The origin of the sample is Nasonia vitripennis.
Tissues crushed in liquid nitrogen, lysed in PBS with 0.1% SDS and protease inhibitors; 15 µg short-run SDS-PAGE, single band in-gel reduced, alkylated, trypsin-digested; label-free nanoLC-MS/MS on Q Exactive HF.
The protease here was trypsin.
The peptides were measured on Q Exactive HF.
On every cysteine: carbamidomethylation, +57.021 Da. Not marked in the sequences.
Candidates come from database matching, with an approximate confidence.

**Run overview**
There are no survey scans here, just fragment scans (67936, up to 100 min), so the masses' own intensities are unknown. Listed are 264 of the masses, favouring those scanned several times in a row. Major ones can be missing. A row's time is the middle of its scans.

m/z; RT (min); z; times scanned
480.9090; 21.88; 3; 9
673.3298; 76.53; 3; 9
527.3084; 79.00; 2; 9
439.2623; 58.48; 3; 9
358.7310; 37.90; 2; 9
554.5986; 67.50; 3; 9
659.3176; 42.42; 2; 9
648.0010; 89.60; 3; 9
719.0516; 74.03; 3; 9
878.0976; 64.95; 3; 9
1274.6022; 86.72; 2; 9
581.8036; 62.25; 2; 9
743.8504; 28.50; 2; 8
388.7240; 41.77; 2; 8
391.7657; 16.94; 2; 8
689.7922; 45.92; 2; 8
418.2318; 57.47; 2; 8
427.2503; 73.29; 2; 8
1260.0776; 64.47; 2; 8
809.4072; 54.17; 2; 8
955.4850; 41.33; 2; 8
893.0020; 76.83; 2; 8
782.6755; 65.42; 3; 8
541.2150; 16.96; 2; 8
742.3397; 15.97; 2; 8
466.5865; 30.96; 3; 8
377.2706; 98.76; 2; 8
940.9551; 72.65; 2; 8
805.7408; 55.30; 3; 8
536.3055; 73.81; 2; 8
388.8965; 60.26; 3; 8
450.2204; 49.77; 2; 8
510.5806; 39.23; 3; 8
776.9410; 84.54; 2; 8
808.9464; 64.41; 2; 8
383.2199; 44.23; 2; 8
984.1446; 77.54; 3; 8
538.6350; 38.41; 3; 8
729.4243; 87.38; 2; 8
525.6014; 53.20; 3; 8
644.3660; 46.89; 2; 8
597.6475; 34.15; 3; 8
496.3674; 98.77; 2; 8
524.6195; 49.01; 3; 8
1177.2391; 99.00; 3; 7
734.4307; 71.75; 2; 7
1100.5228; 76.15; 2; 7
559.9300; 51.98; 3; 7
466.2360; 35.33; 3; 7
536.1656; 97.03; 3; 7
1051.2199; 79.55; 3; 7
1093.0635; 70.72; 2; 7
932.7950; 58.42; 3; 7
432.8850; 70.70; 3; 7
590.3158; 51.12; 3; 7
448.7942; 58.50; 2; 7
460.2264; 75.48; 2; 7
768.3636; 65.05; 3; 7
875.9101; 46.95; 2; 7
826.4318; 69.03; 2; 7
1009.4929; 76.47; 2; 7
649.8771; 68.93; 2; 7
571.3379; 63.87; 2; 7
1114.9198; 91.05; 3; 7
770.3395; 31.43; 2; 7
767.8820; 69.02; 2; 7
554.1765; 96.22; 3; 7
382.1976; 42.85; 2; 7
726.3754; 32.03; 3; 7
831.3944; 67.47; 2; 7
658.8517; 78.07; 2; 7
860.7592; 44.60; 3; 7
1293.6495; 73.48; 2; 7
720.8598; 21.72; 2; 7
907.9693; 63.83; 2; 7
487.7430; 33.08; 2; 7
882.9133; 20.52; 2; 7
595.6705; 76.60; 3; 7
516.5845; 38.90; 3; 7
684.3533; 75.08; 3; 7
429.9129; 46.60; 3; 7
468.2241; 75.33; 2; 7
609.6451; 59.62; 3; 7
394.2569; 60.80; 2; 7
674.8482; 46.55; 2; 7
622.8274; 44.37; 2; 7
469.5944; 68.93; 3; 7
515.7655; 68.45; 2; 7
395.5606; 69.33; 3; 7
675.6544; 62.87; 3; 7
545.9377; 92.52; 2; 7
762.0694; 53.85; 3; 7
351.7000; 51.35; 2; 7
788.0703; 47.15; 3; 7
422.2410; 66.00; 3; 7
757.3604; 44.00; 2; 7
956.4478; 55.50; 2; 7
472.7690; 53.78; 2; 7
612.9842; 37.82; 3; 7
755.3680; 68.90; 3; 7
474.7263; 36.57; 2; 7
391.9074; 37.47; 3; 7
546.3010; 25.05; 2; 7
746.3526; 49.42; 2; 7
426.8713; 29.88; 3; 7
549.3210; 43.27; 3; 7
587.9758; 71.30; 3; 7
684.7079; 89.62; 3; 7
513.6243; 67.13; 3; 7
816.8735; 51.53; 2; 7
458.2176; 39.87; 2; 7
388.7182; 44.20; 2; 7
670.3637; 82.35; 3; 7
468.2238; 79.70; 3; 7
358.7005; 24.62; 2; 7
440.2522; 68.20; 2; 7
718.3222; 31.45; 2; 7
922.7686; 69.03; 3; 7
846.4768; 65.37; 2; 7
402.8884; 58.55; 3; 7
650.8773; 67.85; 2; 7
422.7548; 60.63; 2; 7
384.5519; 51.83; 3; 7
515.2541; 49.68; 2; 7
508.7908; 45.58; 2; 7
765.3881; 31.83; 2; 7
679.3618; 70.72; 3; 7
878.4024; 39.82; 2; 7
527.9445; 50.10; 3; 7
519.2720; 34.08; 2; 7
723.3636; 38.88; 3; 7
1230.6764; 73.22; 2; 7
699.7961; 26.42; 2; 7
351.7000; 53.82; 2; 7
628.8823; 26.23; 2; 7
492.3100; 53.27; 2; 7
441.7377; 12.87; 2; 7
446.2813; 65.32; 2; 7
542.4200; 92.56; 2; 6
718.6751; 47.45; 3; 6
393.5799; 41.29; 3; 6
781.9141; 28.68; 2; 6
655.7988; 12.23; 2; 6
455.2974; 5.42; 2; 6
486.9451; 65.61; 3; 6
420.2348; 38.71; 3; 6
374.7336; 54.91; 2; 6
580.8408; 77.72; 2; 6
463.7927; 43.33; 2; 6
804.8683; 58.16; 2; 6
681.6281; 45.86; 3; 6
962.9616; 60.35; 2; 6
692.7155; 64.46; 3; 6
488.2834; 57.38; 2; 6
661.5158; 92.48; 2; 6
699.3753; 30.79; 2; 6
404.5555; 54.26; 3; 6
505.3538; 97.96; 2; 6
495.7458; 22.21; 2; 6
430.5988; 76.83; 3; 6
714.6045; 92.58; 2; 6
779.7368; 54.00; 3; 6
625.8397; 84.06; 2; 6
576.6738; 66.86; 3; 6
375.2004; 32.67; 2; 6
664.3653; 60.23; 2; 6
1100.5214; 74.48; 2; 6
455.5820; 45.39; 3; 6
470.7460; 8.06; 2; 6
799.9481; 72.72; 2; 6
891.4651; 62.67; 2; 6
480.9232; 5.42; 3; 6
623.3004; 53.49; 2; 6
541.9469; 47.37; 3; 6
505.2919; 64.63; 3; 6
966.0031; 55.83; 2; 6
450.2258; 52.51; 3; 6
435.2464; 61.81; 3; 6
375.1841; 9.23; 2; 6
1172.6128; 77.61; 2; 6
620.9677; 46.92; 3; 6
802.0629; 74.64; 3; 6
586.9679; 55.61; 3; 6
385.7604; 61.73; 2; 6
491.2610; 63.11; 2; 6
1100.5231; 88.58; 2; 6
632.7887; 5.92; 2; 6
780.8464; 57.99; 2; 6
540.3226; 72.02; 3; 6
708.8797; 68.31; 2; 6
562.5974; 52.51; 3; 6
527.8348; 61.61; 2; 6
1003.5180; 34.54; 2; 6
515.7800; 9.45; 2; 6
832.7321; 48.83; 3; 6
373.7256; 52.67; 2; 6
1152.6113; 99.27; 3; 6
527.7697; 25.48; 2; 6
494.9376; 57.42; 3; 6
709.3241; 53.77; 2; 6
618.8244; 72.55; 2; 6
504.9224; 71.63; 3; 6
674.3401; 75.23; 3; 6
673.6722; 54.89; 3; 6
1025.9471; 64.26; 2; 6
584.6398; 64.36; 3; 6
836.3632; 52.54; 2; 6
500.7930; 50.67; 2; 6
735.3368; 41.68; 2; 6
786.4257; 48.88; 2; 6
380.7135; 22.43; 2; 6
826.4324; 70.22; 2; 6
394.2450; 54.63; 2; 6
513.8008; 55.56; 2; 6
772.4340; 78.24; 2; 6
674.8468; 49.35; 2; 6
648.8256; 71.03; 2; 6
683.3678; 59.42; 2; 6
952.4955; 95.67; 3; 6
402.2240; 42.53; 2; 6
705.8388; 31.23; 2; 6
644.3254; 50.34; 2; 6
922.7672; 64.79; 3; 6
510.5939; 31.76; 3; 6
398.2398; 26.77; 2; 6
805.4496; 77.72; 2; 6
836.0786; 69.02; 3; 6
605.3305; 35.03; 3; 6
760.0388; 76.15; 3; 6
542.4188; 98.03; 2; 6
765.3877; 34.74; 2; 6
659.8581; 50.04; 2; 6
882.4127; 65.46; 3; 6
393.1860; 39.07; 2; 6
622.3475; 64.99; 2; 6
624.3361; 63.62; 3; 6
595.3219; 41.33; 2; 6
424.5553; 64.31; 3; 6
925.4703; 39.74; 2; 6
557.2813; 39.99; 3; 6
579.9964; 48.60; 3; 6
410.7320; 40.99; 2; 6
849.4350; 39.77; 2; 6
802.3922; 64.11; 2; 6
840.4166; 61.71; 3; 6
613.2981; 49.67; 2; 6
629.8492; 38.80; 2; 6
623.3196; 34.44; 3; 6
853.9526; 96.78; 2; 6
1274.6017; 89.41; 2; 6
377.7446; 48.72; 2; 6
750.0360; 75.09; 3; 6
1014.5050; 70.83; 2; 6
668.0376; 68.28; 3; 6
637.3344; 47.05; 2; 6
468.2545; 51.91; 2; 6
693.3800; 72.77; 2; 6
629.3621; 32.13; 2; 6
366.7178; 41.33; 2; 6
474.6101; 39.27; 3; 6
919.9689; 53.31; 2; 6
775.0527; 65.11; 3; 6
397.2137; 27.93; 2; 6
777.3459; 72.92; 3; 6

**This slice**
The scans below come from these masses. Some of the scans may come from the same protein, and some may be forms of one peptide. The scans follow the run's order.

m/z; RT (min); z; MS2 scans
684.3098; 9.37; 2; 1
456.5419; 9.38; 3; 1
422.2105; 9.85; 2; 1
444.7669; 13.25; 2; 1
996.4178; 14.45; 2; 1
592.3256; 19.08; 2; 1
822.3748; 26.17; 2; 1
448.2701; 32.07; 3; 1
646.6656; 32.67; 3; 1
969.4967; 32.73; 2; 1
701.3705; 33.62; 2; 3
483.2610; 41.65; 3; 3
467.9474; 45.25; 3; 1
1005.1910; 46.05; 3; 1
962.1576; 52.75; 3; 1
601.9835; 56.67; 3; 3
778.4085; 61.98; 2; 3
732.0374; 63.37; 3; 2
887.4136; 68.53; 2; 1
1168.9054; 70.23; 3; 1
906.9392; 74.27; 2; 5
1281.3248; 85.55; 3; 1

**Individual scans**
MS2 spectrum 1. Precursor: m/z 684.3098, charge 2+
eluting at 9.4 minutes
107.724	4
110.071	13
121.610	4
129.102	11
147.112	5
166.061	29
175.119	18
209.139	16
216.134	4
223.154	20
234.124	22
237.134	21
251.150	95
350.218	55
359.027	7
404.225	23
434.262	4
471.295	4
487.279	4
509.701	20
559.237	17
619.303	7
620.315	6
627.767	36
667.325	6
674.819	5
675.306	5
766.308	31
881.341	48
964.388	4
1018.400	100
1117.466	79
Proposed peptide: IHVHDSCDTQR
Conf.: 0.99
Fragment matches:
107.724	4 "?"
110.071	13 "imm(H)"
121.610	4 "?"
129.102	11 "?"
147.112	5 "?"
166.061	29 "?"
175.119	18 "y(1)"
209.139	16 "int HV-CO"
216.134	4 "?"
223.154	20 "a(2)"
234.124	22 "?"
237.134	21 "int HV"
251.150	95 "b(2)"
350.218	55 "b(3)"
359.027	7 "?"
404.225	23 "y(3)"
434.262	4 "?"
471.295	4 "?"
487.279	4 "b(4)"
509.701	20 "y(8)++"
559.237	17 "y(9)++"
619.303	7 "?"
620.315	6 "?"
627.767	36 "y(10)++"
667.325	6 "?"
674.819	5 "?"
675.306	5 "precursor-H2O++"
766.308	31 "y(6)"
881.341	48 "y(7)"
964.388	4 "b(8)"
1018.400	100 "y(8)"
1117.466	79 "y(9)"

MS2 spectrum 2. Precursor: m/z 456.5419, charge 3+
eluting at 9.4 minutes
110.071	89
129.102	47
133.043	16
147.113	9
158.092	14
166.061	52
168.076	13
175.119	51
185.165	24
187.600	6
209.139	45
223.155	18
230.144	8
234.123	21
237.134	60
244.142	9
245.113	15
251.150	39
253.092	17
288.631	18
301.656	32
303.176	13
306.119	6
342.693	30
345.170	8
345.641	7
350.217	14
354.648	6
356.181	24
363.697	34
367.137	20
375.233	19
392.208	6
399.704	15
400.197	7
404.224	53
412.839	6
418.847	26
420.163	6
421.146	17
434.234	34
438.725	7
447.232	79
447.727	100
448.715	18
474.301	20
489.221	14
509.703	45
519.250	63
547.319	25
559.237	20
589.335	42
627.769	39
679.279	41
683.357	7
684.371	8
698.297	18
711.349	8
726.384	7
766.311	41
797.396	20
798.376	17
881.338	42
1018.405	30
The same neutral mass as scan 1, in a different charge state and at about the same time. Shared peaks include scan 1's y(1), y(3), y(6), y(7), y(8), y(8)++, y(9)++ and y(10)++.
Proposed peptide: IHVHDSCDTQR
Conf.: 0.99
Fragment matches:
110.071	89 "imm(H)"
129.102	47 "?"
133.043	16 "imm(C(cam))"
147.113	9 "?"
158.092	14 "y(1)-NH3"
166.061	52 "?"
168.076	13 "?"
175.119	51 "y(1)"
185.165	24 "?"
187.600	6 "?"
209.139	45 "?"
223.155	18 "a(2)"
230.144	8 "?"
234.123	21 "?"
237.134	60 "?"
244.142	9 "b(4)++"
245.113	15 "?"
251.150	39 "b(2)"
253.092	17 "?"
288.631	18 "?"
301.656	32 "b(5)++"
303.176	13 "y(2)"
306.119	6 "?"
342.693	30 "?"
345.170	8 "b(6)++"
345.641	7 "?"
350.217	14 "b(3)"
354.648	6 "?"
356.181	24 "?"
363.697	34 "?"
367.137	20 "?"
375.233	19 "?"
392.208	6 "?"
399.704	15 "?"
400.197	7 "?"
404.224	53 "y(3)"
412.839	6 "?"
418.847	26 "y(10)+++"
420.163	6 "?"
421.146	17 "?"
434.234	34 "?"
438.725	7 "?"
447.232	79 "?"
447.727	100 "?"
448.715	18 "?"
474.301	20 "?"
489.221	14 "int HVHD"
509.703	45 "y(8)++"
519.250	63 "y(4)"
547.319	25 "?"
559.237	20 "y(9)++"
589.335	42 "?"
627.769	39 "y(10)++"
679.279	41 "y(5)"
683.357	7 "?"
684.371	8 "?"
698.297	18 "?"
711.349	8 "?"
726.384	7 "?"
766.311	41 "y(6)"
797.396	20 "?"
798.376	17 "?"
881.338	42 "y(7)"
1018.405	30 "y(8)"

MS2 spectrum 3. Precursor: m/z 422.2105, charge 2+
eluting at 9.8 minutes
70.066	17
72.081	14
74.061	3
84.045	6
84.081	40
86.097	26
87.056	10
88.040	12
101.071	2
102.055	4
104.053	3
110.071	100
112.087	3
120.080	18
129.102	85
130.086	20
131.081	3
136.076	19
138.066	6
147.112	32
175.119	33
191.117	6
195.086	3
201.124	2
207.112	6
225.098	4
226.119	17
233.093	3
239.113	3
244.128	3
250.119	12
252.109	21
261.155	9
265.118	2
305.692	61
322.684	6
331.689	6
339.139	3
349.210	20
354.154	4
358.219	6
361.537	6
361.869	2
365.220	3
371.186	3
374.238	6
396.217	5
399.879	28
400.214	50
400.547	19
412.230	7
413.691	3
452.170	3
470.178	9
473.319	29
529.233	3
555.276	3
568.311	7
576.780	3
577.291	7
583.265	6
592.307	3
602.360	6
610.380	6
Proposed peptide: HNSMLNK
Conf.: 0.99
Fragment matches:
70.066	17 "?"
72.081	14 "?"
74.061	3 "?"
84.045	6 "?"
84.081	40 "imm(K-NH3)"
86.097	26 "imm(L/I)"
87.056	10 "imm(N)"
88.040	12 "?"
101.071	2 "?"
102.055	4 "?"
104.053	3 "imm(M)"
110.071	100 "imm(H)"
112.087	3 "?"
120.080	18 "?"
129.102	85 "y(1)-H2O"
130.086	20 "y(1)-NH3"
131.081	3 "?"
136.076	19 "?"
138.066	6 "?"
147.112	32 "y(1)"
175.119	33 "?"
191.117	6 "?"
195.086	3 "?"
201.124	2 "?"
207.112	6 "?"
225.098	4 "?"
226.119	17 "?"
233.093	3 "?"
239.113	3 "?"
244.128	3 "y(2)-NH3"
250.119	12 "?"
252.109	21 "b(2)"
261.155	9 "y(2)"
265.118	2 "?"
305.692	61 "?"
322.684	6 "?"
331.689	6 "?"
339.139	3 "b(3)"
349.210	20 "?"
354.154	4 "?"
358.219	6 "?"
361.537	6 "?"
361.869	2 "?"
365.220	3 "?"
371.186	3 "?"
374.238	6 "y(3)"
396.217	5 "?"
399.879	28 "?"
400.214	50 "?"
400.547	19 "?"
412.230	7 "?"
413.691	3 "precursor-NH3++"
452.170	3 "b(4)-H2O"
470.178	9 "b(4)"
473.319	29 "?"
529.233	3 "?"
555.276	3 "?"
568.311	7 "?"
576.780	3 "?"
577.291	7 "?"
583.265	6 "b(5)"
592.307	3 "y(5)"
602.360	6 "?"
610.380	6 "?"

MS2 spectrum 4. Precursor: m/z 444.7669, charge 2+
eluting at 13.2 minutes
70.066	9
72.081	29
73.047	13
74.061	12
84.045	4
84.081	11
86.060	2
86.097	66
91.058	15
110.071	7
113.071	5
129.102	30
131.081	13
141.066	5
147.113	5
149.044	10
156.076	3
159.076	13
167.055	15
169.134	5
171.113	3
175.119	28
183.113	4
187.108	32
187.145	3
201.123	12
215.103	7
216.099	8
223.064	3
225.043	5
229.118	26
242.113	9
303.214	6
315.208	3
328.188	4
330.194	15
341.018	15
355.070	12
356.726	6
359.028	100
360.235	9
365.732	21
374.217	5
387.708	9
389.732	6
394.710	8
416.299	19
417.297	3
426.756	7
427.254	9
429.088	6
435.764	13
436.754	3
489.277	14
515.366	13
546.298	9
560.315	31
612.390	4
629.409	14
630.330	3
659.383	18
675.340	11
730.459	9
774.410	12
Proposed peptide: GTTNVLKR
Conf.: 0.99
Fragment matches:
70.066	9 "?"
72.081	29 "imm(V)"
73.047	13 "?"
74.061	12 "imm(T)"
84.045	4 "?"
84.081	11 "imm(K-NH3)"
86.060	2 "?"
86.097	66 "imm(L/I)"
91.058	15 "?"
110.071	7 "?"
113.071	5 "?"
129.102	30 "?"
131.081	13 "a(2)"
141.066	5 "b(2)-H2O"
147.113	5 "?"
149.044	10 "?"
156.076	3 "?"
159.076	13 "b(2)"
167.055	15 "?"
169.134	5 "?"
171.113	3 "?"
175.119	28 "y(1)"
183.113	4 "?"
187.108	32 "?"
187.145	3 "?"
201.123	12 "?"
215.103	7 "?"
216.099	8 "?"
223.064	3 "?"
225.043	5 "?"
229.118	26 "?"
242.113	9 "b(3)-H2O"
303.214	6 "y(2)"
315.208	3 "y(5)++"
328.188	4 "?"
330.194	15 "?"
341.018	15 "?"
355.070	12 "?"
356.726	6 "y(6)-H2O++"
359.028	100 "?"
360.235	9 "?"
365.732	21 "y(6)++"
374.217	5 "?"
387.708	9 "?"
389.732	6 "?"
394.710	8 "?"
416.299	19 "y(3)"
417.297	3 "?"
426.756	7 "?"
427.254	9 "?"
429.088	6 "?"
435.764	13 "precursor-H2O++"
436.754	3 "?"
489.277	14 "?"
515.366	13 "y(4)"
546.298	9 "?"
560.315	31 "?"
612.390	4 "?"
629.409	14 "y(5)"
630.330	3 "?"
659.383	18 "?"
675.340	11 "?"
730.459	9 "y(6)"
774.410	12 "?"
Likely interfering peptide: IDVAEGKR (2+, m/z 444.25): b(2) 229.118, b(3) 328.188, y(3) 360.235, y(4) 489.277, y(5) 560.315, y(6) 659.383, y(7) 774.410

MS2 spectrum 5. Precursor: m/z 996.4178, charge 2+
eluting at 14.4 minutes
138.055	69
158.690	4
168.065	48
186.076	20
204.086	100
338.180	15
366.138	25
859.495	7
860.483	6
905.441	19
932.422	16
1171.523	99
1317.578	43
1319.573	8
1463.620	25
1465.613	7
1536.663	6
Proposed peptide: none found

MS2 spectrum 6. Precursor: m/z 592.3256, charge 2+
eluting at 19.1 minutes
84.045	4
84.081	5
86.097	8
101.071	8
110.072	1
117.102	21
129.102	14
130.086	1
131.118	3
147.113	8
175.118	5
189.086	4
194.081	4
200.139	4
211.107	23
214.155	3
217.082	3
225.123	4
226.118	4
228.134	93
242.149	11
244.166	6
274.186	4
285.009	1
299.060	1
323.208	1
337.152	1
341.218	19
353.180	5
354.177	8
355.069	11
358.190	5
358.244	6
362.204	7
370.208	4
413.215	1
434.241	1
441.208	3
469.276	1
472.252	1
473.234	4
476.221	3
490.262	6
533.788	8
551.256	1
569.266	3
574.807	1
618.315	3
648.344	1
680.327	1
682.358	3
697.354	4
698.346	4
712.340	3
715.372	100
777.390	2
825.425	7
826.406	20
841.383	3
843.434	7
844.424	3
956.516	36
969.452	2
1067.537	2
Proposed peptide: VQLQPQQSQK
Conf.: 0.99
Fragment matches:
84.045	4 "imm(Q-NH3)"
84.081	5 "imm(K-NH3)"
86.097	8 "imm(L/I)"
101.071	8 "imm(Q)"
110.072	1 "?"
117.102	21 "?"
129.102	14 "y(1)-H2O"
130.086	1 "y(1)-NH3"
131.118	3 "?"
147.113	8 "y(1)"
175.118	5 "?"
189.086	4 "?"
194.081	4 "?"
200.139	4 "a(2)"
211.107	23 "b(2)-NH3"
214.155	3 "int QL-CO"
217.082	3 "?"
225.123	4 "?"
226.118	4 "int QP"
228.134	93 "b(2)"
242.149	11 "int QL"
244.166	6 "?"
274.186	4 "?"
285.009	1 "?"
299.060	1 "?"
323.208	1 "b(3)-H2O"
337.152	1 "?"
341.218	19 "b(3)"
353.180	5 "?"
354.177	8 "int QPQ"
355.069	11 "?"
358.190	5 "y(6)++"
358.244	6 "?"
362.204	7 "y(3)"
370.208	4 "int QLQ"
413.215	1 "y(7)-H2O++"
434.241	1 "?"
441.208	3 "int PQQS"
469.276	1 "b(4)"
472.252	1 "y(4)-H2O"
473.234	4 "y(4)-NH3"
476.221	3 "?"
490.262	6 "y(4)"
533.788	8 "y(9)-H2O++"
551.256	1 "?"
569.266	3 "int PQQSQ"
574.807	1 "?"
618.315	3 "y(5)"
648.344	1 "?"
680.327	1 "?"
682.358	3 "?"
697.354	4 "?"
698.346	4 "y(6)-NH3"
712.340	3 "?"
715.372	100 "y(6)"
777.390	2 "?"
825.425	7 "y(7)-H2O"
826.406	20 "y(7)-NH3"
841.383	3 "?"
843.434	7 "y(7)"
844.424	3 "?"
956.516	36 "y(8)"
969.452	2 "?"
1067.537	2 "y(9)-NH3"

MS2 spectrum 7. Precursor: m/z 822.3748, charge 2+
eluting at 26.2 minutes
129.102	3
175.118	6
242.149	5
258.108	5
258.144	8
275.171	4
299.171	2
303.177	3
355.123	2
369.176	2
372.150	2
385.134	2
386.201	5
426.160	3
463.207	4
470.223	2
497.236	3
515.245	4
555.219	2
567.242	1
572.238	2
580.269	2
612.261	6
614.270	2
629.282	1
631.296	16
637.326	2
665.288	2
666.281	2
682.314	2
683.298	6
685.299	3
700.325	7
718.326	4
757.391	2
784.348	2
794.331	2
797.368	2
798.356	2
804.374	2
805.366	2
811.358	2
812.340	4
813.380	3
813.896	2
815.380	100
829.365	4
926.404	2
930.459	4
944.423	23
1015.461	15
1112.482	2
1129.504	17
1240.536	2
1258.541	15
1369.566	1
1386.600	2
Proposed peptide: SGLQENAEPSPACQR
Conf.: 0.99
Fragment matches:
129.102	3 "?"
175.118	6 "y(1)"
242.149	5 "int LQ"
258.108	5 "int QE"
258.144	8 "b(3)"
275.171	4 "?"
299.171	2 "int GLQ"
303.177	3 "y(2)"
355.123	2 "?"
369.176	2 "b(4)-NH3"
372.150	2 "int QEN"
385.134	2 "?"
386.201	5 "b(4)"
426.160	3 "?"
463.207	4 "y(3)"
470.223	2 "?"
497.236	3 "b(5)-H2O"
515.245	4 "b(5)"
555.219	2 "?"
567.242	1 "?"
572.238	2 "?"
580.269	2 "?"
612.261	6 "b(6)-NH3"
614.270	2 "y(5)-NH3"
629.282	1 "b(6)"
631.296	16 "y(5)"
637.326	2 "?"
665.288	2 "?"
666.281	2 "?"
682.314	2 "b(7)-H2O"
683.298	6 "b(7)-NH3"
685.299	3 "?"
700.325	7 "b(7)"
718.326	4 "y(6)"
757.391	2 "?"
784.348	2 "?"
794.331	2 "?"
797.368	2 "y(7)-H2O"
798.356	2 "y(7)-NH3"
804.374	2 "?"
805.366	2 "?"
811.358	2 "b(8)-H2O"
812.340	4 "b(8)-NH3"
813.380	3 "?"
813.896	2 "?"
815.380	100 "y(7)"
829.365	4 "b(8)"
926.404	2 "?"
930.459	4 "?"
944.423	23 "y(8)"
1015.461	15 "y(9)"
1112.482	2 "y(10)-NH3"
1129.504	17 "y(10)"
1240.536	2 "y(11)-H2O"
1258.541	15 "y(11)"
1369.566	1 "y(12)-NH3"
1386.600	2 "y(12)"

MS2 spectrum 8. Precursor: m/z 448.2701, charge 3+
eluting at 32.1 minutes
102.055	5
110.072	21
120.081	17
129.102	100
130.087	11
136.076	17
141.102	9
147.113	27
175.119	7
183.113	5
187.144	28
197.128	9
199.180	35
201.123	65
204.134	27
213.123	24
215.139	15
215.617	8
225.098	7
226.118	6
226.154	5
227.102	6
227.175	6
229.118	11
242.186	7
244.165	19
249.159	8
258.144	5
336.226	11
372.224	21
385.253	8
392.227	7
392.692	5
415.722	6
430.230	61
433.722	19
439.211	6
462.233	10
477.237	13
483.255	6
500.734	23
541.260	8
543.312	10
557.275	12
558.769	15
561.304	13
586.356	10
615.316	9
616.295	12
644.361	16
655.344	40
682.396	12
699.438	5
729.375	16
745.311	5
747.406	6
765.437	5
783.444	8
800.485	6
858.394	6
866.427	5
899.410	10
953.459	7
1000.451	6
Proposed peptide: KKDITLTLPEGK
Conf.: 0.99
Fragment matches:
102.055	5 "imm(E)"
110.072	21 "?"
120.081	17 "?"
129.102	100 "b(2)++"
130.087	11 "y(1)-NH3"
136.076	17 "?"
141.102	9 "?"
147.113	27 "y(1)"
175.119	7 "?"
183.113	5 "?"
187.144	28 "?"
197.128	9 "?"
199.180	35 "?"
201.123	65 "?"
204.134	27 "y(2)"
213.123	24 "?"
215.139	15 "?"
215.617	8 "y(4)++"
225.098	7 "?"
226.118	6 "?"
226.154	5 "?"
227.102	6 "?"
227.175	6 "?"
229.118	11 "?"
242.186	7 "?"
244.165	19 "?"
249.159	8 "?"
258.144	5 "?"
336.226	11 "?"
372.224	21 "b(3)"
385.253	8 "?"
392.227	7 "?"
392.692	5 "?"
415.722	6 "?"
430.230	61 "y(4)"
433.722	19 "?"
439.211	6 "?"
462.233	10 "?"
477.237	13 "?"
483.255	6 "?"
500.734	23 "?"
541.260	8 "?"
543.312	10 "y(5)"
557.275	12 "?"
558.769	15 "?"
561.304	13 "?"
586.356	10 "b(5)"
615.316	9 "?"
616.295	12 "?"
644.361	16 "y(6)"
655.344	40 "?"
682.396	12 "?"
699.438	5 "b(6)"
729.375	16 "?"
745.311	5 "?"
747.406	6 "?"
765.437	5 "?"
783.444	8 "?"
800.485	6 "b(7)"
858.394	6 "?"
866.427	5 "?"
899.410	10 "?"
953.459	7 "?"
1000.451	6 "?"

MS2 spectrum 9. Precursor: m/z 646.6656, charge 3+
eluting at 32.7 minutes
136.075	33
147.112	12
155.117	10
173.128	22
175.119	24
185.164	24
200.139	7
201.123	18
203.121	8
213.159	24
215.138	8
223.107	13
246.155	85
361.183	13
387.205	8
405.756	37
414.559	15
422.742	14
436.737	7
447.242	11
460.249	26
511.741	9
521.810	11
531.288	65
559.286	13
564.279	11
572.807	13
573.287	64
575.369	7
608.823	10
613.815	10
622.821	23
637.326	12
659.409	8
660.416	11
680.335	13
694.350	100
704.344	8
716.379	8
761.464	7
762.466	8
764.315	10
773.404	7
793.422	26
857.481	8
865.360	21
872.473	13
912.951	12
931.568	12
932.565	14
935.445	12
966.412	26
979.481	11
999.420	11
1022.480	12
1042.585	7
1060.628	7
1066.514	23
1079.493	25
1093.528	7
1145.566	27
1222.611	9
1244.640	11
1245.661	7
Proposed peptide: LSQLHHGVSGEVYAVDAR
Conf.: 0.99
Fragment matches:
136.075	33 "imm(Y)"
147.112	12 "?"
155.117	10 "?"
173.128	22 "a(2)"
175.119	24 "y(1)"
185.164	24 "?"
200.139	7 "?"
201.123	18 "b(2)"
203.121	8 "?"
213.159	24 "?"
215.138	8 "?"
223.107	13 "?"
246.155	85 "y(2)"
361.183	13 "y(3)"
387.205	8 "b(7)++"
405.756	37 "?"
414.559	15 "?"
422.742	14 "?"
436.737	7 "b(8)++"
447.242	11 "?"
460.249	26 "y(4)"
511.741	9 "?"
521.810	11 "?"
531.288	65 "y(5)"
559.286	13 "?"
564.279	11 "b(11)-H2O++"
572.807	13 "?"
573.287	64 "b(11)++"
575.369	7 "?"
608.823	10 "?"
613.815	10 "b(12)-H2O++"
622.821	23 "b(12)++"
637.326	12 "?"
659.409	8 "?"
660.416	11 "?"
680.335	13 "y(13)++"
694.350	100 "y(6)"
704.344	8 "?"
716.379	8 "b(6)"
761.464	7 "?"
762.466	8 "?"
764.315	10 "?"
773.404	7 "b(7)"
793.422	26 "y(7)"
857.481	8 "?"
865.360	21 "?"
872.473	13 "b(8)"
912.951	12 "y(17)++"
931.568	12 "?"
932.565	14 "?"
935.445	12 "?"
966.412	26 "?"
979.481	11 "y(9)"
999.420	11 "?"
1022.480	12 "?"
1042.585	7 "?"
1060.628	7 "?"
1066.514	23 "y(10)"
1079.493	25 "?"
1093.528	7 "?"
1145.566	27 "b(11)"
1222.611	9 "y(12)"
1244.640	11 "b(12)"
1245.661	7 "?"

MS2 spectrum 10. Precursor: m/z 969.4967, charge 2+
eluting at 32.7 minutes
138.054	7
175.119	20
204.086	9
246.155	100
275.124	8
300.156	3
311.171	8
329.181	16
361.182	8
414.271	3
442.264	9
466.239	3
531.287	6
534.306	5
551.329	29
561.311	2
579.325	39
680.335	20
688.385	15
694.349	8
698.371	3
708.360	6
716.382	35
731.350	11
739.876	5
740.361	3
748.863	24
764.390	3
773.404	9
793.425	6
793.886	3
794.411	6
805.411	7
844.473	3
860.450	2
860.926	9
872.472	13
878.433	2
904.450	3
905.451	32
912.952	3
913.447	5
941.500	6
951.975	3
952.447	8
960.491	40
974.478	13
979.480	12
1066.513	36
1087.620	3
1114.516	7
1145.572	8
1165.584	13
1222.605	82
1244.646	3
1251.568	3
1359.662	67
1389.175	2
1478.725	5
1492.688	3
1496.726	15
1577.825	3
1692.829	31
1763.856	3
Same neutral mass as scan 9, in a different charge state and at about the same time. The peaks in common include that scan's y(5), y(6), y(7), y(9), y(10), y(12), y(13)++ and y(17)++.
Proposed peptide: LSQLHHGVSGEVYAVDAR
Conf.: 0.99
Fragment matches:
138.054	7 "?"
175.119	20 "y(1)"
204.086	9 "?"
246.155	100 "y(2)"
275.124	8 "int HH"
300.156	3 "?"
311.171	8 "b(3)-H2O"
329.181	16 "b(3)"
361.182	8 "y(3)"
414.271	3 "a(4)"
442.264	9 "b(4)"
466.239	3 "int SQLH"
531.287	6 "y(5)"
534.306	5 "?"
551.329	29 "a(5)"
561.311	2 "b(5)-H2O"
579.325	39 "b(5)"
680.335	20 "y(13)++"
688.385	15 "a(6)"
694.349	8 "y(6)"
698.371	3 "b(6)-H2O"
708.360	6 "?"
716.382	35 "b(6)"
731.350	11 "b(14)-NH3++"
739.876	5 "b(14)++"
740.361	3 "?"
748.863	24 "y(14)++"
764.390	3 "?"
773.404	9 "b(7)"
793.425	6 "y(7)"
793.886	3 "?"
794.411	6 "?"
805.411	7 "y(15)++"
844.473	3 "a(8)"
860.450	2 "?"
860.926	9 "y(16)-NH3++"
872.472	13 "b(8)"
878.433	2 "?"
904.450	3 "y(8)-H2O"
905.451	32 "?"
912.952	3 "y(17)++"
913.447	5 "y(17)++ isotope"
941.500	6 "b(9)-H2O"
951.975	3 "?"
952.447	8 "?"
960.491	40 "precursor-H2O++"
974.478	13 "?"
979.480	12 "y(9)"
1066.513	36 "y(10)"
1087.620	3 "?"
1114.516	7 "?"
1145.572	8 "b(11)"
1165.584	13 "y(11)"
1222.605	82 "y(12)"
1244.646	3 "b(12)"
1251.568	3 "?"
1359.662	67 "y(13)"
1389.175	2 "?"
1478.725	5 "b(14)"
1492.688	3 "?"
1496.726	15 "y(14)"
1577.825	3 "?"
1692.829	31 "b(16)"
1763.856	3 "b(17)"

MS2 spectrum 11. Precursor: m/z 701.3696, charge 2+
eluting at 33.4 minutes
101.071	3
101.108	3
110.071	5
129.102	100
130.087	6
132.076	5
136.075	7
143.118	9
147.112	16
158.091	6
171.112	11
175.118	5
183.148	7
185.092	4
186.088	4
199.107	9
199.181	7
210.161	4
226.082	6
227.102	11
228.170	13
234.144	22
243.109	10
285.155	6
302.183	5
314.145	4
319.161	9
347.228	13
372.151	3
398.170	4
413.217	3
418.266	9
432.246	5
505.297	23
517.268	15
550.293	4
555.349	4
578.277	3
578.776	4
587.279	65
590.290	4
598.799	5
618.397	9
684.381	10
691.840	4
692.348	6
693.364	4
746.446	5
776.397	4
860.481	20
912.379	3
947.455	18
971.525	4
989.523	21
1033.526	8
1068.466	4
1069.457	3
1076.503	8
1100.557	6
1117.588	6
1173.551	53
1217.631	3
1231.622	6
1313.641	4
Proposed peptide: VANQENQISALSK
Conf.: 0.99
Fragment matches:
101.071	3 "imm(Q)"
101.108	3 "imm(K)"
110.071	5 "?"
129.102	100 "y(1)-H2O"
130.087	6 "y(1)-NH3"
132.076	5 "?"
136.075	7 "?"
143.118	9 "a(2)"
147.112	16 "y(1)"
158.091	6 "?"
171.112	11 "b(2)"
175.118	5 "?"
183.148	7 "?"
185.092	4 "?"
186.088	4 "?"
199.107	9 "?"
199.181	7 "?"
210.161	4 "?"
226.082	6 "?"
227.102	11 "?"
228.170	13 "?"
234.144	22 "y(2)"
243.109	10 "?"
285.155	6 "b(3)"
302.183	5 "?"
314.145	4 "int ANQ"
319.161	9 "?"
347.228	13 "y(3)"
372.151	3 "int NQE"
398.170	4 "?"
413.217	3 "b(4)"
418.266	9 "y(4)"
432.246	5 "?"
505.297	23 "y(5)"
517.268	15 "?"
550.293	4 "y(10)-H2O++"
555.349	4 "?"
578.277	3 "?"
578.776	4 "?"
587.279	65 "?"
590.290	4 "?"
598.799	5 "?"
618.397	9 "?"
684.381	10 "?"
691.840	4 "?"
692.348	6 "?"
693.364	4 "?"
746.446	5 "y(7)"
776.397	4 "?"
860.481	20 "y(8)"
912.379	3 "?"
947.455	18 "?"
971.525	4 "?"
989.523	21 "y(9)"
1033.526	8 "?"
1068.466	4 "?"
1069.457	3 "?"
1076.503	8 "?"
1100.557	6 "y(10)-NH3"
1117.588	6 "y(10)"
1173.551	53 "?"
1217.631	3 "?"
1231.622	6 "y(11)"
1313.641	4 "?"
Likely interfering peptide: KVPEGNSAWLGDK (2+, m/z 700.86): b(2) 228.170, y(3) 319.161, y(4) 432.246, y(7) 776.397, y(9) 947.455, y(10) 1076.503, y(11) 1173.551

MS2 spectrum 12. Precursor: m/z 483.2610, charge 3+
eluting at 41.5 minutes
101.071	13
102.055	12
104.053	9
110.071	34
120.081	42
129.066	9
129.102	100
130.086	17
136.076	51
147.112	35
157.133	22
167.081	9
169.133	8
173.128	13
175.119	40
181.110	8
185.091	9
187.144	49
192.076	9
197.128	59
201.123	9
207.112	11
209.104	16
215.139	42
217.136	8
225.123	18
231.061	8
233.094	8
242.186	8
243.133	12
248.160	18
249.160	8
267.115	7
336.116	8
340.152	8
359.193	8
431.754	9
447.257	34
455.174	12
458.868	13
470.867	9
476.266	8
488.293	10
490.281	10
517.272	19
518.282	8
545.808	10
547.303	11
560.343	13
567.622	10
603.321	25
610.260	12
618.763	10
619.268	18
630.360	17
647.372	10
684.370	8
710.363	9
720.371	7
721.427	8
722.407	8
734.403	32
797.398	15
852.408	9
Proposed peptide: ELDDLKSSLAQTK
Conf.: 0.99
Fragment matches:
101.071	13 "imm(Q)"
102.055	12 "a(1)"
104.053	9 "?"
110.071	34 "?"
120.081	42 "?"
129.066	9 "?"
129.102	100 "y(1)-H2O"
130.086	17 "y(1)-NH3"
136.076	51 "?"
147.112	35 "y(1)"
157.133	22 "?"
167.081	9 "?"
169.133	8 "?"
173.128	13 "?"
175.119	40 "?"
181.110	8 "?"
185.091	9 "?"
187.144	49 "?"
192.076	9 "?"
197.128	59 "?"
201.123	9 "?"
207.112	11 "?"
209.104	16 "?"
215.139	42 "a(2)"
217.136	8 "?"
225.123	18 "b(2)-H2O"
231.061	8 "?"
233.094	8 "?"
242.186	8 "?"
243.133	12 "b(2)"
248.160	18 "y(2)"
249.160	8 "?"
267.115	7 "?"
336.116	8 "?"
340.152	8 "b(3)-H2O"
359.193	8 "y(3)-NH3"
431.754	9 "y(8)++"
447.257	34 "y(4)"
455.174	12 "b(4)-H2O"
458.868	13 "?"
470.867	9 "?"
476.266	8 "?"
488.293	10 "y(9)++"
490.281	10 "?"
517.272	19 "?"
518.282	8 "?"
545.808	10 "y(10)++"
547.303	11 "?"
560.343	13 "y(5)"
567.622	10 "?"
603.321	25 "y(11)++"
610.260	12 "?"
618.763	10 "?"
619.268	18 "?"
630.360	17 "?"
647.372	10 "y(6)"
684.370	8 "?"
710.363	9 "?"
720.371	7 "?"
721.427	8 "?"
722.407	8 "?"
734.403	32 "y(7)"
797.398	15 "?"
852.408	9 "?"

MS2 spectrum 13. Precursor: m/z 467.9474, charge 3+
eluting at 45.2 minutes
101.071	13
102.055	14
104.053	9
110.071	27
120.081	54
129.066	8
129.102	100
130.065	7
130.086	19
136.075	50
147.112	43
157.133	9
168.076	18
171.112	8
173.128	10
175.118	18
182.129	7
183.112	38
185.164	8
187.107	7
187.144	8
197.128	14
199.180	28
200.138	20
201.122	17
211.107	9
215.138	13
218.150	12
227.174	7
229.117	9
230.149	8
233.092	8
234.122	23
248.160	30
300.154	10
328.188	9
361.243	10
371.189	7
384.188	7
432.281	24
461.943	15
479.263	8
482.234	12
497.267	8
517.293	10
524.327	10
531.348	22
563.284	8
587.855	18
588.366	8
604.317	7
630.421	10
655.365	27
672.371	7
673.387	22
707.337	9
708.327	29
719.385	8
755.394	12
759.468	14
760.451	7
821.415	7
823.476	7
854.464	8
Proposed peptide: QVSSLKEVVAITK
Conf.: 0.99
Fragment matches:
101.071	13 "a(1)"
102.055	14 "imm(E)"
104.053	9 "?"
110.071	27 "?"
120.081	54 "?"
129.066	8 "?"
129.102	100 "y(1)-H2O"
130.065	7 "?"
130.086	19 "y(1)-NH3"
136.075	50 "?"
147.112	43 "y(1)"
157.133	9 "?"
168.076	18 "?"
171.112	8 "?"
173.128	10 "?"
175.118	18 "?"
182.129	7 "?"
183.112	38 "?"
185.164	8 "?"
187.107	7 "?"
187.144	8 "?"
197.128	14 "?"
199.180	28 "?"
200.138	20 "a(2)"
201.122	17 "?"
211.107	9 "b(2)-NH3"
215.138	13 "?"
218.150	12 "?"
227.174	7 "?"
229.117	9 "?"
230.149	8 "y(2)-H2O"
233.092	8 "?"
234.122	23 "?"
248.160	30 "y(2)"
300.154	10 "?"
328.188	9 "int EVV"
361.243	10 "y(3)"
371.189	7 "?"
384.188	7 "b(4)-H2O"
432.281	24 "y(4)"
461.943	15 "precursor-H2O+++"
479.263	8 "?"
482.234	12 "?"
497.267	8 "b(5)-H2O"
517.293	10 "?"
524.327	10 "?"
531.348	22 "y(5)"
563.284	8 "?"
587.855	18 "y(11)++"
588.366	8 "?"
604.317	7 "?"
630.421	10 "y(6)"
655.365	27 "?"
672.371	7 "?"
673.387	22 "?"
707.337	9 "?"
708.327	29 "?"
719.385	8 "?"
755.394	12 "b(7)-NH3"
759.468	14 "?"
760.451	7 "?"
821.415	7 "?"
823.476	7 "?"
854.464	8 "b(8)-NH3"

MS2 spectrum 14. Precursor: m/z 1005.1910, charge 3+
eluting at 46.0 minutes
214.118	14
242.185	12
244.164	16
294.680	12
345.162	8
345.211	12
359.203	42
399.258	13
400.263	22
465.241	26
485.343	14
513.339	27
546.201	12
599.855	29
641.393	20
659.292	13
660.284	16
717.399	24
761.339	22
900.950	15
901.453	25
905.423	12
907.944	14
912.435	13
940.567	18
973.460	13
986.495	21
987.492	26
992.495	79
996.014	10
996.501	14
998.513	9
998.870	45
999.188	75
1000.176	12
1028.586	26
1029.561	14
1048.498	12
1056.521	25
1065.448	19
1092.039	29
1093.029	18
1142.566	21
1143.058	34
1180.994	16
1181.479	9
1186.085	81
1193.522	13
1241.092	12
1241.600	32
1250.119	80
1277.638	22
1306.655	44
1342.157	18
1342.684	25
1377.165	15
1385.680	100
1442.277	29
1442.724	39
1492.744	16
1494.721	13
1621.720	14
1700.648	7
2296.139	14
Proposed peptide: KISALQSTAQPANNLSNGSSIPDEGSLRR at M+2
Conf.: 0.90
Fragment matches:
214.118	14 "?"
242.185	12 "b(2)"
244.164	16 "?"
294.680	12 "y(5)++"
345.162	8 "?"
345.211	12 "?"
359.203	42 "y(6)++"
399.258	13 "?"
400.263	22 "b(4)"
465.241	26 "y(8)++"
485.343	14 "a(5)"
513.339	27 "b(5)"
546.201	12 "?"
599.855	29 "?"
641.393	20 "b(6)"
659.292	13 "?"
660.284	16 "?"
717.399	24 "y(6)"
761.339	22 "?"
900.950	15 "?"
901.453	25 "?"
905.423	12 "?"
907.944	14 "?"
912.435	13 "y(8)-NH3"
940.567	18 "?"
973.460	13 "?"
986.495	21 "?"
987.492	26 "?"
992.495	79 "y(19)++"
996.014	10 "?"
996.501	14 "?"
998.513	9 "precursor-H2O+++"
998.870	45 "?"
999.188	75 "?"
1000.176	12 "?"
1028.586	26 "b(10)"
1029.561	14 "?"
1048.498	12 "?"
1056.521	25 "y(20)++"
1065.448	19 "?"
1092.039	29 "y(21)++"
1093.029	18 "?"
1142.566	21 "y(22)++"
1143.058	34 "y(22)++ isotope"
1180.994	16 "?"
1181.479	9 "?"
1186.085	81 "y(23)++"
1193.522	13 "?"
1241.092	12 "b(25)++"
1241.600	32 "y(24)-NH3++"
1250.119	80 "y(24)++"
1277.638	22 "?"
1306.655	44 "y(25)++"
1342.157	18 "y(26)++"
1342.684	25 "?"
1377.165	15 "y(27)-NH3++"
1385.680	100 "y(27)++"
1442.277	29 "?"
1442.724	39 "?"
1492.744	16 "?"
1494.721	13 "?"
1621.720	14 "?"
1700.648	7 "?"
2296.139	14 "?"

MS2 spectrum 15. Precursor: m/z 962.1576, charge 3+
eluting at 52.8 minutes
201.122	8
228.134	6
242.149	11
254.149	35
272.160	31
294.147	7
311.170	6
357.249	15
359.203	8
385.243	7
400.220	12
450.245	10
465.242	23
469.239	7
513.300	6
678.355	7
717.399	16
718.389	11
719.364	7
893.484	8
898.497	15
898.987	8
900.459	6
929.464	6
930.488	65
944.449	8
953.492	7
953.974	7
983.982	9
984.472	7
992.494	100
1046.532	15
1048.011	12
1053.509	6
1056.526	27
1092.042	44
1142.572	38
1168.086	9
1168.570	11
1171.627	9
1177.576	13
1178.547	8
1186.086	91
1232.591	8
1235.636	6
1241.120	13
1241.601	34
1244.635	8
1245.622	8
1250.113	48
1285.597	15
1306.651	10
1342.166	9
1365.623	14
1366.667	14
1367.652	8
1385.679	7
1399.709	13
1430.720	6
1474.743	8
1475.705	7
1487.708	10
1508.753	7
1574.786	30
Proposed peptide: ISALQSTAQPANNLSNGSSIPDEGSLRR at M+1
Conf.: 0.90
Fragment matches:
201.122	8 "b(2)"
228.134	6 "int NL"
242.149	11 "int LQ"
254.149	35 "b(3)-H2O"
272.160	31 "b(3)"
294.147	7 "?"
311.170	6 "?"
357.249	15 "a(4)"
359.203	8 "y(6)++"
385.243	7 "b(4)"
400.220	12 "int SALQ"
450.245	10 "?"
465.242	23 "y(8)++"
469.239	7 "?"
513.300	6 "b(5)"
678.355	7 "?"
717.399	16 "y(6)"
718.389	11 "?"
719.364	7 "?"
893.484	8 "?"
898.497	15 "?"
898.987	8 "?"
900.459	6 "?"
929.464	6 "y(8)"
930.488	65 "?"
944.449	8 "?"
953.492	7 "?"
953.974	7 "?"
983.982	9 "y(19)-NH3++"
984.472	7 "?"
992.494	100 "y(19)++"
1046.532	15 "?"
1048.011	12 "y(20)-NH3++"
1053.509	6 "?"
1056.526	27 "y(20)++"
1092.042	44 "y(21)++"
1142.572	38 "y(22)++"
1168.086	9 "?"
1168.570	11 "?"
1171.627	9 "?"
1177.576	13 "y(23)-NH3++"
1178.547	8 "?"
1186.086	91 "y(23)++"
1232.591	8 "?"
1235.636	6 "?"
1241.120	13 "y(24)-H2O++"
1241.601	34 "y(24)-NH3++"
1244.635	8 "?"
1245.622	8 "?"
1250.113	48 "y(24)++"
1285.597	15 "?"
1306.651	10 "y(25)++"
1342.166	9 "y(26)++"
1365.623	14 "?"
1366.667	14 "?"
1367.652	8 "?"
1385.679	7 "y(27)++"
1399.709	13 "?"
1430.720	6 "?"
1474.743	8 "y(14)"
1475.705	7 "?"
1487.708	10 "?"
1508.753	7 "?"
1574.786	30 "?"

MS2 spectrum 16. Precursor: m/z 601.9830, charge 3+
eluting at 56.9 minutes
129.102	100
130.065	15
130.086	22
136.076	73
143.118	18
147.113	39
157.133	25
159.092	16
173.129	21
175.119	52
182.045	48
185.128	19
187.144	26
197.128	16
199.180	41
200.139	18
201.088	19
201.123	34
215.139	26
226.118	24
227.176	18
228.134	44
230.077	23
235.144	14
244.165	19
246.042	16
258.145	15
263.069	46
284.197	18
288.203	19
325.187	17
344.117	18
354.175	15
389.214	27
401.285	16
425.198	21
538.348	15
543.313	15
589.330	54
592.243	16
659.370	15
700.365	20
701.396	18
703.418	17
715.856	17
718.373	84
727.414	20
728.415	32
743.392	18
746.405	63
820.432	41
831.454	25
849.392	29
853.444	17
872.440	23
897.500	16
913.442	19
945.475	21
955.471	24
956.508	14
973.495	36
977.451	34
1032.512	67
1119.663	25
Proposed peptide: unknown

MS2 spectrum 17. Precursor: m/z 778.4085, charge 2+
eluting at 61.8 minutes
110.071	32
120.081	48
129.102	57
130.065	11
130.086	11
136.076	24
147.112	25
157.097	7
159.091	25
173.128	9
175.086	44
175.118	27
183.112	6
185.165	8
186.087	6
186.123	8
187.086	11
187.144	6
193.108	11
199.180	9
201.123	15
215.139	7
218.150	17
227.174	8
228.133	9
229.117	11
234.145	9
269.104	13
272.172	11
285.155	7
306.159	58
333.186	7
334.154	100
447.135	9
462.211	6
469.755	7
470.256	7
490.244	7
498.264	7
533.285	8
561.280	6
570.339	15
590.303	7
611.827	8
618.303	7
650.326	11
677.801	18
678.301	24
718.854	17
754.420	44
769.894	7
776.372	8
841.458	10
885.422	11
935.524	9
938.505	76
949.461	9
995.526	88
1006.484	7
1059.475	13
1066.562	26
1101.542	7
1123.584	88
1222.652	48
Proposed peptide: FWVGAGPSPSPQGIR
Conf.: 0.90
Fragment matches:
110.071	32 "?"
120.081	48 "imm(F)"
129.102	57 "int VG-CO"
130.065	11 "?"
130.086	11 "?"
136.076	24 "?"
147.112	25 "?"
157.097	7 "int VG"
159.091	25 "imm(W)"
173.128	9 "?"
175.086	44 "?"
175.118	27 "y(1)"
183.112	6 "?"
185.165	8 "?"
186.087	6 "int QG"
186.123	8 "?"
187.086	11 "?"
187.144	6 "?"
193.108	11 "?"
199.180	9 "?"
201.123	15 "?"
215.139	7 "?"
218.150	17 "?"
227.174	8 "?"
228.133	9 "int VGA"
229.117	11 "?"
234.145	9 "?"
269.104	13 "?"
272.172	11 "?"
285.155	7 "int VGAG"
306.159	58 "a(2)"
333.186	7 "?"
334.154	100 "b(2)"
447.135	9 "?"
462.211	6 "?"
469.755	7 "y(9)++"
470.256	7 "y(9)++ isotope"
490.244	7 "b(4)"
498.264	7 "y(10)++"
533.285	8 "a(5)"
561.280	6 "b(5)"
570.339	15 "y(5)"
590.303	7 "a(6)"
611.827	8 "y(13)++"
618.303	7 "b(6)"
650.326	11 "?"
677.801	18 "?"
678.301	24 "?"
718.854	17 "?"
754.420	44 "y(7)"
769.894	7 "precursor-NH3++"
776.372	8 "?"
841.458	10 "y(8)"
885.422	11 "?"
935.524	9 "?"
938.505	76 "y(9)"
949.461	9 "?"
995.526	88 "y(10)"
1006.484	7 "?"
1059.475	13 "?"
1066.562	26 "y(11)"
1101.542	7 "?"
1123.584	88 "y(12)"
1222.652	48 "y(13)"

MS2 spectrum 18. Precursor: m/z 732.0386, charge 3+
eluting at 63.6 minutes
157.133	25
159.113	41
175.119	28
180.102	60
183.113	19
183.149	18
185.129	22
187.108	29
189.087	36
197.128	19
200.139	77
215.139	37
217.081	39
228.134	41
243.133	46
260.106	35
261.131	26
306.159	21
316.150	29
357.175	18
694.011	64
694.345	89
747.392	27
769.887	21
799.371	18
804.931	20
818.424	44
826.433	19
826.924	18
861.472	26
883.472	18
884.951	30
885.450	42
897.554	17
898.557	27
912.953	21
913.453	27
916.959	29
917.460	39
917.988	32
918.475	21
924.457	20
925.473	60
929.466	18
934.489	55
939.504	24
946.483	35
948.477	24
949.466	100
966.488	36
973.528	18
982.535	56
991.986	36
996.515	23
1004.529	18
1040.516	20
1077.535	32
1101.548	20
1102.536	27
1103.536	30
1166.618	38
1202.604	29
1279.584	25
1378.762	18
Proposed peptide: unknown

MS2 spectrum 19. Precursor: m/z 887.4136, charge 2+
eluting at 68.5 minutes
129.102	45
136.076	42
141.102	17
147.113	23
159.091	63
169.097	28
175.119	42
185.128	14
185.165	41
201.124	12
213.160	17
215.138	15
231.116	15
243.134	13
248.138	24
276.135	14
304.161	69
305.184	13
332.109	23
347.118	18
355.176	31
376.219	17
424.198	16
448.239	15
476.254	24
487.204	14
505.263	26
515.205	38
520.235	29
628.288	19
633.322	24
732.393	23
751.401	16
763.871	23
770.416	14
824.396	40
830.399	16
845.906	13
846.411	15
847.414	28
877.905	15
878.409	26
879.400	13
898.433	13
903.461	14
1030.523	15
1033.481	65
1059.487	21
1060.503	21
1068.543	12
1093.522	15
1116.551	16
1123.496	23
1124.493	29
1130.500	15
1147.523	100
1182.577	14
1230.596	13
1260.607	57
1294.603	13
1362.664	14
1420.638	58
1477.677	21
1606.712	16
Proposed peptide: no reliable match

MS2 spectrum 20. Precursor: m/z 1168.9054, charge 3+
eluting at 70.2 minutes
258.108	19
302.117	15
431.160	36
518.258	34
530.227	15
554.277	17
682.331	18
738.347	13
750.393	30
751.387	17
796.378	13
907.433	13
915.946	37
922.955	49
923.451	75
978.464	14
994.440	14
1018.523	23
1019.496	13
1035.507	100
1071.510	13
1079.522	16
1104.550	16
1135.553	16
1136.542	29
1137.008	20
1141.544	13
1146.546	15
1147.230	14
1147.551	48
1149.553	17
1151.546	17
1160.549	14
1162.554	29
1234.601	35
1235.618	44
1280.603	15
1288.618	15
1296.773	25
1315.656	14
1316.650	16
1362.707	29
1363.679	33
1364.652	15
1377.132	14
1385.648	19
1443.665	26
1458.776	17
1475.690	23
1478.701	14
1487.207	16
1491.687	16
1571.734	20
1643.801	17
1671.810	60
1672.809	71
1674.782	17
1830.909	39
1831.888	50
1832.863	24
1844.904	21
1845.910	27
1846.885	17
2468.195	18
Proposed peptide: FIEFGRPPAWNCPVPELQEAQPQQQHQNR at M+3
Conf.: 0.90
Fragment matches:
258.108	19 "?"
302.117	15 "?"
431.160	36 "?"
518.258	34 "y(8)++"
530.227	15 "?"
554.277	17 "y(4)"
682.331	18 "y(5)"
738.347	13 "b(12)++"
750.393	30 "b(6)"
751.387	17 "?"
796.378	13 "?"
907.433	13 "y(15)-NH3++"
915.946	37 "y(15)++"
922.955	49 "?"
923.451	75 "?"
978.464	14 "?"
994.440	14 "?"
1018.523	23 "?"
1019.496	13 "?"
1035.507	100 "y(8)"
1071.510	13 "?"
1079.522	16 "?"
1104.550	16 "?"
1135.553	16 "?"
1136.542	29 "?"
1137.008	20 "?"
1141.544	13 "?"
1146.546	15 "y(9)-NH3"
1147.230	14 "?"
1147.551	48 "y(9)-NH3 isotope"
1149.553	17 "?"
1151.546	17 "?"
1160.549	14 "?"
1162.554	29 "?"
1234.601	35 "y(10)"
1235.618	44 "?"
1280.603	15 "?"
1288.618	15 "?"
1296.773	25 "?"
1315.656	14 "b(11)"
1316.650	16 "b(11) isotope"
1362.707	29 "?"
1363.679	33 "?"
1364.652	15 "?"
1377.132	14 "?"
1385.648	19 "?"
1443.665	26 "?"
1458.776	17 "?"
1475.690	23 "b(12)"
1478.701	14 "?"
1487.207	16 "?"
1491.687	16 "?"
1571.734	20 "?"
1643.801	17 "?"
1671.810	60 "b(14)"
1672.809	71 "b(14) isotope"
1674.782	17 "?"
1830.909	39 "?"
1831.888	50 "?"
1832.863	24 "?"
1844.904	21 "?"
1845.910	27 "?"
1846.885	17 "?"
2468.195	18 "?"

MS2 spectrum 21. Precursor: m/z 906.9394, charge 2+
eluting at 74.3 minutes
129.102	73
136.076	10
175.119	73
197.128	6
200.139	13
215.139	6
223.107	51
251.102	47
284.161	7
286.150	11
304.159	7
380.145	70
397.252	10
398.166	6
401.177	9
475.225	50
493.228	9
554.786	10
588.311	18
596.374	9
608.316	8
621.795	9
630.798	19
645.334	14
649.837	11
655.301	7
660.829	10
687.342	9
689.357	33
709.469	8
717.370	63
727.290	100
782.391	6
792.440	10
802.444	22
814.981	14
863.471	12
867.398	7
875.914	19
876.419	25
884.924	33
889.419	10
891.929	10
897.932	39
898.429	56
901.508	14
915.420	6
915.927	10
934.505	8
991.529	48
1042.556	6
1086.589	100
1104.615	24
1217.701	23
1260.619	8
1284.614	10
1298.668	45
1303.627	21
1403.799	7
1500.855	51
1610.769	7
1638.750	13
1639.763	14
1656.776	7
Proposed peptide: no peptide assigned

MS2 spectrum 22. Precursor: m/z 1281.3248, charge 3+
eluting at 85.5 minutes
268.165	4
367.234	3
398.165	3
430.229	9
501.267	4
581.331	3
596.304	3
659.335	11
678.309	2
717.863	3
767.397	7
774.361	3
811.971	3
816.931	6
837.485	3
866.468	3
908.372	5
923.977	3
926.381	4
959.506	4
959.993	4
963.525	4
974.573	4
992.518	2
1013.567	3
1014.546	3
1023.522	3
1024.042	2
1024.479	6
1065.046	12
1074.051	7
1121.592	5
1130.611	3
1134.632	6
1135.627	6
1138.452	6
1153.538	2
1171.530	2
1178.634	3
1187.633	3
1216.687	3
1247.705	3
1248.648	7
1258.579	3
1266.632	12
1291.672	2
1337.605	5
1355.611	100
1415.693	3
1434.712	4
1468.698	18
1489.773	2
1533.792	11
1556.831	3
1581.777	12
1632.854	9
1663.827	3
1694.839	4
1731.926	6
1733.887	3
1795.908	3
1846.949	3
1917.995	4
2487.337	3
Proposed peptide: LEGLSGIHGVSSEPAVVVDAQTLLIPSFSYDGTAPDAK at M+1
Conf.: 0.98
Fragment matches:
268.165	4 "int PAV"
367.234	3 "int PAVV"
398.165	3 "?"
430.229	9 "y(4)"
501.267	4 "y(5)"
581.331	3 "int PAVVVD"
596.304	3 "?"
659.335	11 "y(7)"
678.309	2 "y(13)++"
717.863	3 "b(15)++"
767.397	7 "b(16)++"
774.361	3 "y(8)"
811.971	3 "?"
816.931	6 "b(17)++"
837.485	3 "?"
866.468	3 "b(18)++"
908.372	5 "?"
923.977	3 "b(19)++"
926.381	4 "?"
959.506	4 "b(20)++"
959.993	4 "?"
963.525	4 "b(10)"
974.573	4 "?"
992.518	2 "?"
1013.567	3 "?"
1014.546	3 "?"
1023.522	3 "b(21)++"
1024.042	2 "?"
1024.479	6 "?"
1065.046	12 "b(22)-H2O++"
1074.051	7 "b(22)++"
1121.592	5 "b(23)-H2O++"
1130.611	3 "?"
1134.632	6 "?"
1135.627	6 "?"
1138.452	6 "?"
1153.538	2 "?"
1171.530	2 "y(11)"
1178.634	3 "?"
1187.633	3 "?"
1216.687	3 "?"
1247.705	3 "?"
1248.648	7 "?"
1258.579	3 "?"
1266.632	12 "b(13)"
1291.672	2 "?"
1337.605	5 "y(13)-H2O"
1355.611	100 "y(13)"
1415.693	3 "?"
1434.712	4 "b(15)"
1468.698	18 "y(14)"
1489.773	2 "?"
1533.792	11 "b(16)"
1556.831	3 "?"
1581.777	12 "y(15)"
1632.854	9 "b(17)"
1663.827	3 "?"
1694.839	4 "?"
1731.926	6 "b(18)"
1733.887	3 "?"
1795.908	3 "y(17)"
1846.949	3 "b(19)"
1917.995	4 "b(20)"
2487.337	3 "?"

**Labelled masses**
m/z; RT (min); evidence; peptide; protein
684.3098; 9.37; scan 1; IHVHDSCDTQR; Protein Skeletor (A0A7M7QIP1)
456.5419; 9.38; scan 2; IHVHDSCDTQR; Protein Skeletor (A0A7M7QIP1)
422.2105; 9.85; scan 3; HNSMLNK; Uncharacterized protein (A0A7M7G485)
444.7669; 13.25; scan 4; GTTNVLKR; Protein Skeletor (A0A7M7QIP1)
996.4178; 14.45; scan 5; unknown; -
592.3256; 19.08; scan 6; VQLQPQQSQK; Protein Skeletor (A0A7M7QIP1)
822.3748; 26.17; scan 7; SGLQENAEPSPACQR; Uncharacterized protein (A0A7M7G485)
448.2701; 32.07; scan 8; KKDITLTLPEGK; Protein Skeletor (A0A7M7QIP1)
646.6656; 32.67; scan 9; LSQLHHGVSGEVYAVDAR; Protein Skeletor (A0A7M7QIP1)
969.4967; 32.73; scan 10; LSQLHHGVSGEVYAVDAR; Protein Skeletor (A0A7M7QIP1)
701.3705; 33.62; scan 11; VANQENQISALSK; Uncharacterized protein (A0A7M7G485)
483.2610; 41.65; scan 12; ELDDLKSSLAQTK; Uncharacterized protein (A0A7M7G485)
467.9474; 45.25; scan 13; QVSSLKEVVAITK; Uncharacterized protein (A0A7M7G485)
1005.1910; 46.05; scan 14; KISALQSTAQPANNLSNGSSIPDEGSLRR at M+2; Uncharacterized protein (A0A7M7G485)
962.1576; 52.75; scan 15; ISALQSTAQPANNLSNGSSIPDEGSLRR at M+1; Uncharacterized protein (A0A7M7G485)
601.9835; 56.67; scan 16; unknown; -
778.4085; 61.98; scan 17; FWVGAGPSPSPQGIR; Protein Skeletor (A0A7M7QIP1)
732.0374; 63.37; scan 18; unknown; -
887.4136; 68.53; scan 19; unknown; -
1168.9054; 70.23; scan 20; FIEFGRPPAWNCPVPELQEAQPQQQHQNR at M+3; Protein Skeletor (A0A7M7QIP1)
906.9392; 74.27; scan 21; unknown; -
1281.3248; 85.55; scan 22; LEGLSGIHGVSSEPAVVVDAQTLLIPSFSYDGTAPDAK at M+1; Protein Skeletor (A0A7M7QIP1)

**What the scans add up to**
- Scans 1, 2, 4, 6, 8, 9, 10, 17, 20 and 22: 8 peptides of Protein Skeletor (A0A7M7QIP1). These scans cover residues 44-61, 99-106, 109-120, 156-208, 441-479 and 694-704 of its 738 residues.
- Scans 3, 7, 11, 12, 13, 14 and 15: 7 peptides of Uncharacterized protein (100118140, A0A7M7G485). These scans cover residues 21-35, 109-150, 160-185 and 216-222 of its 275 residues.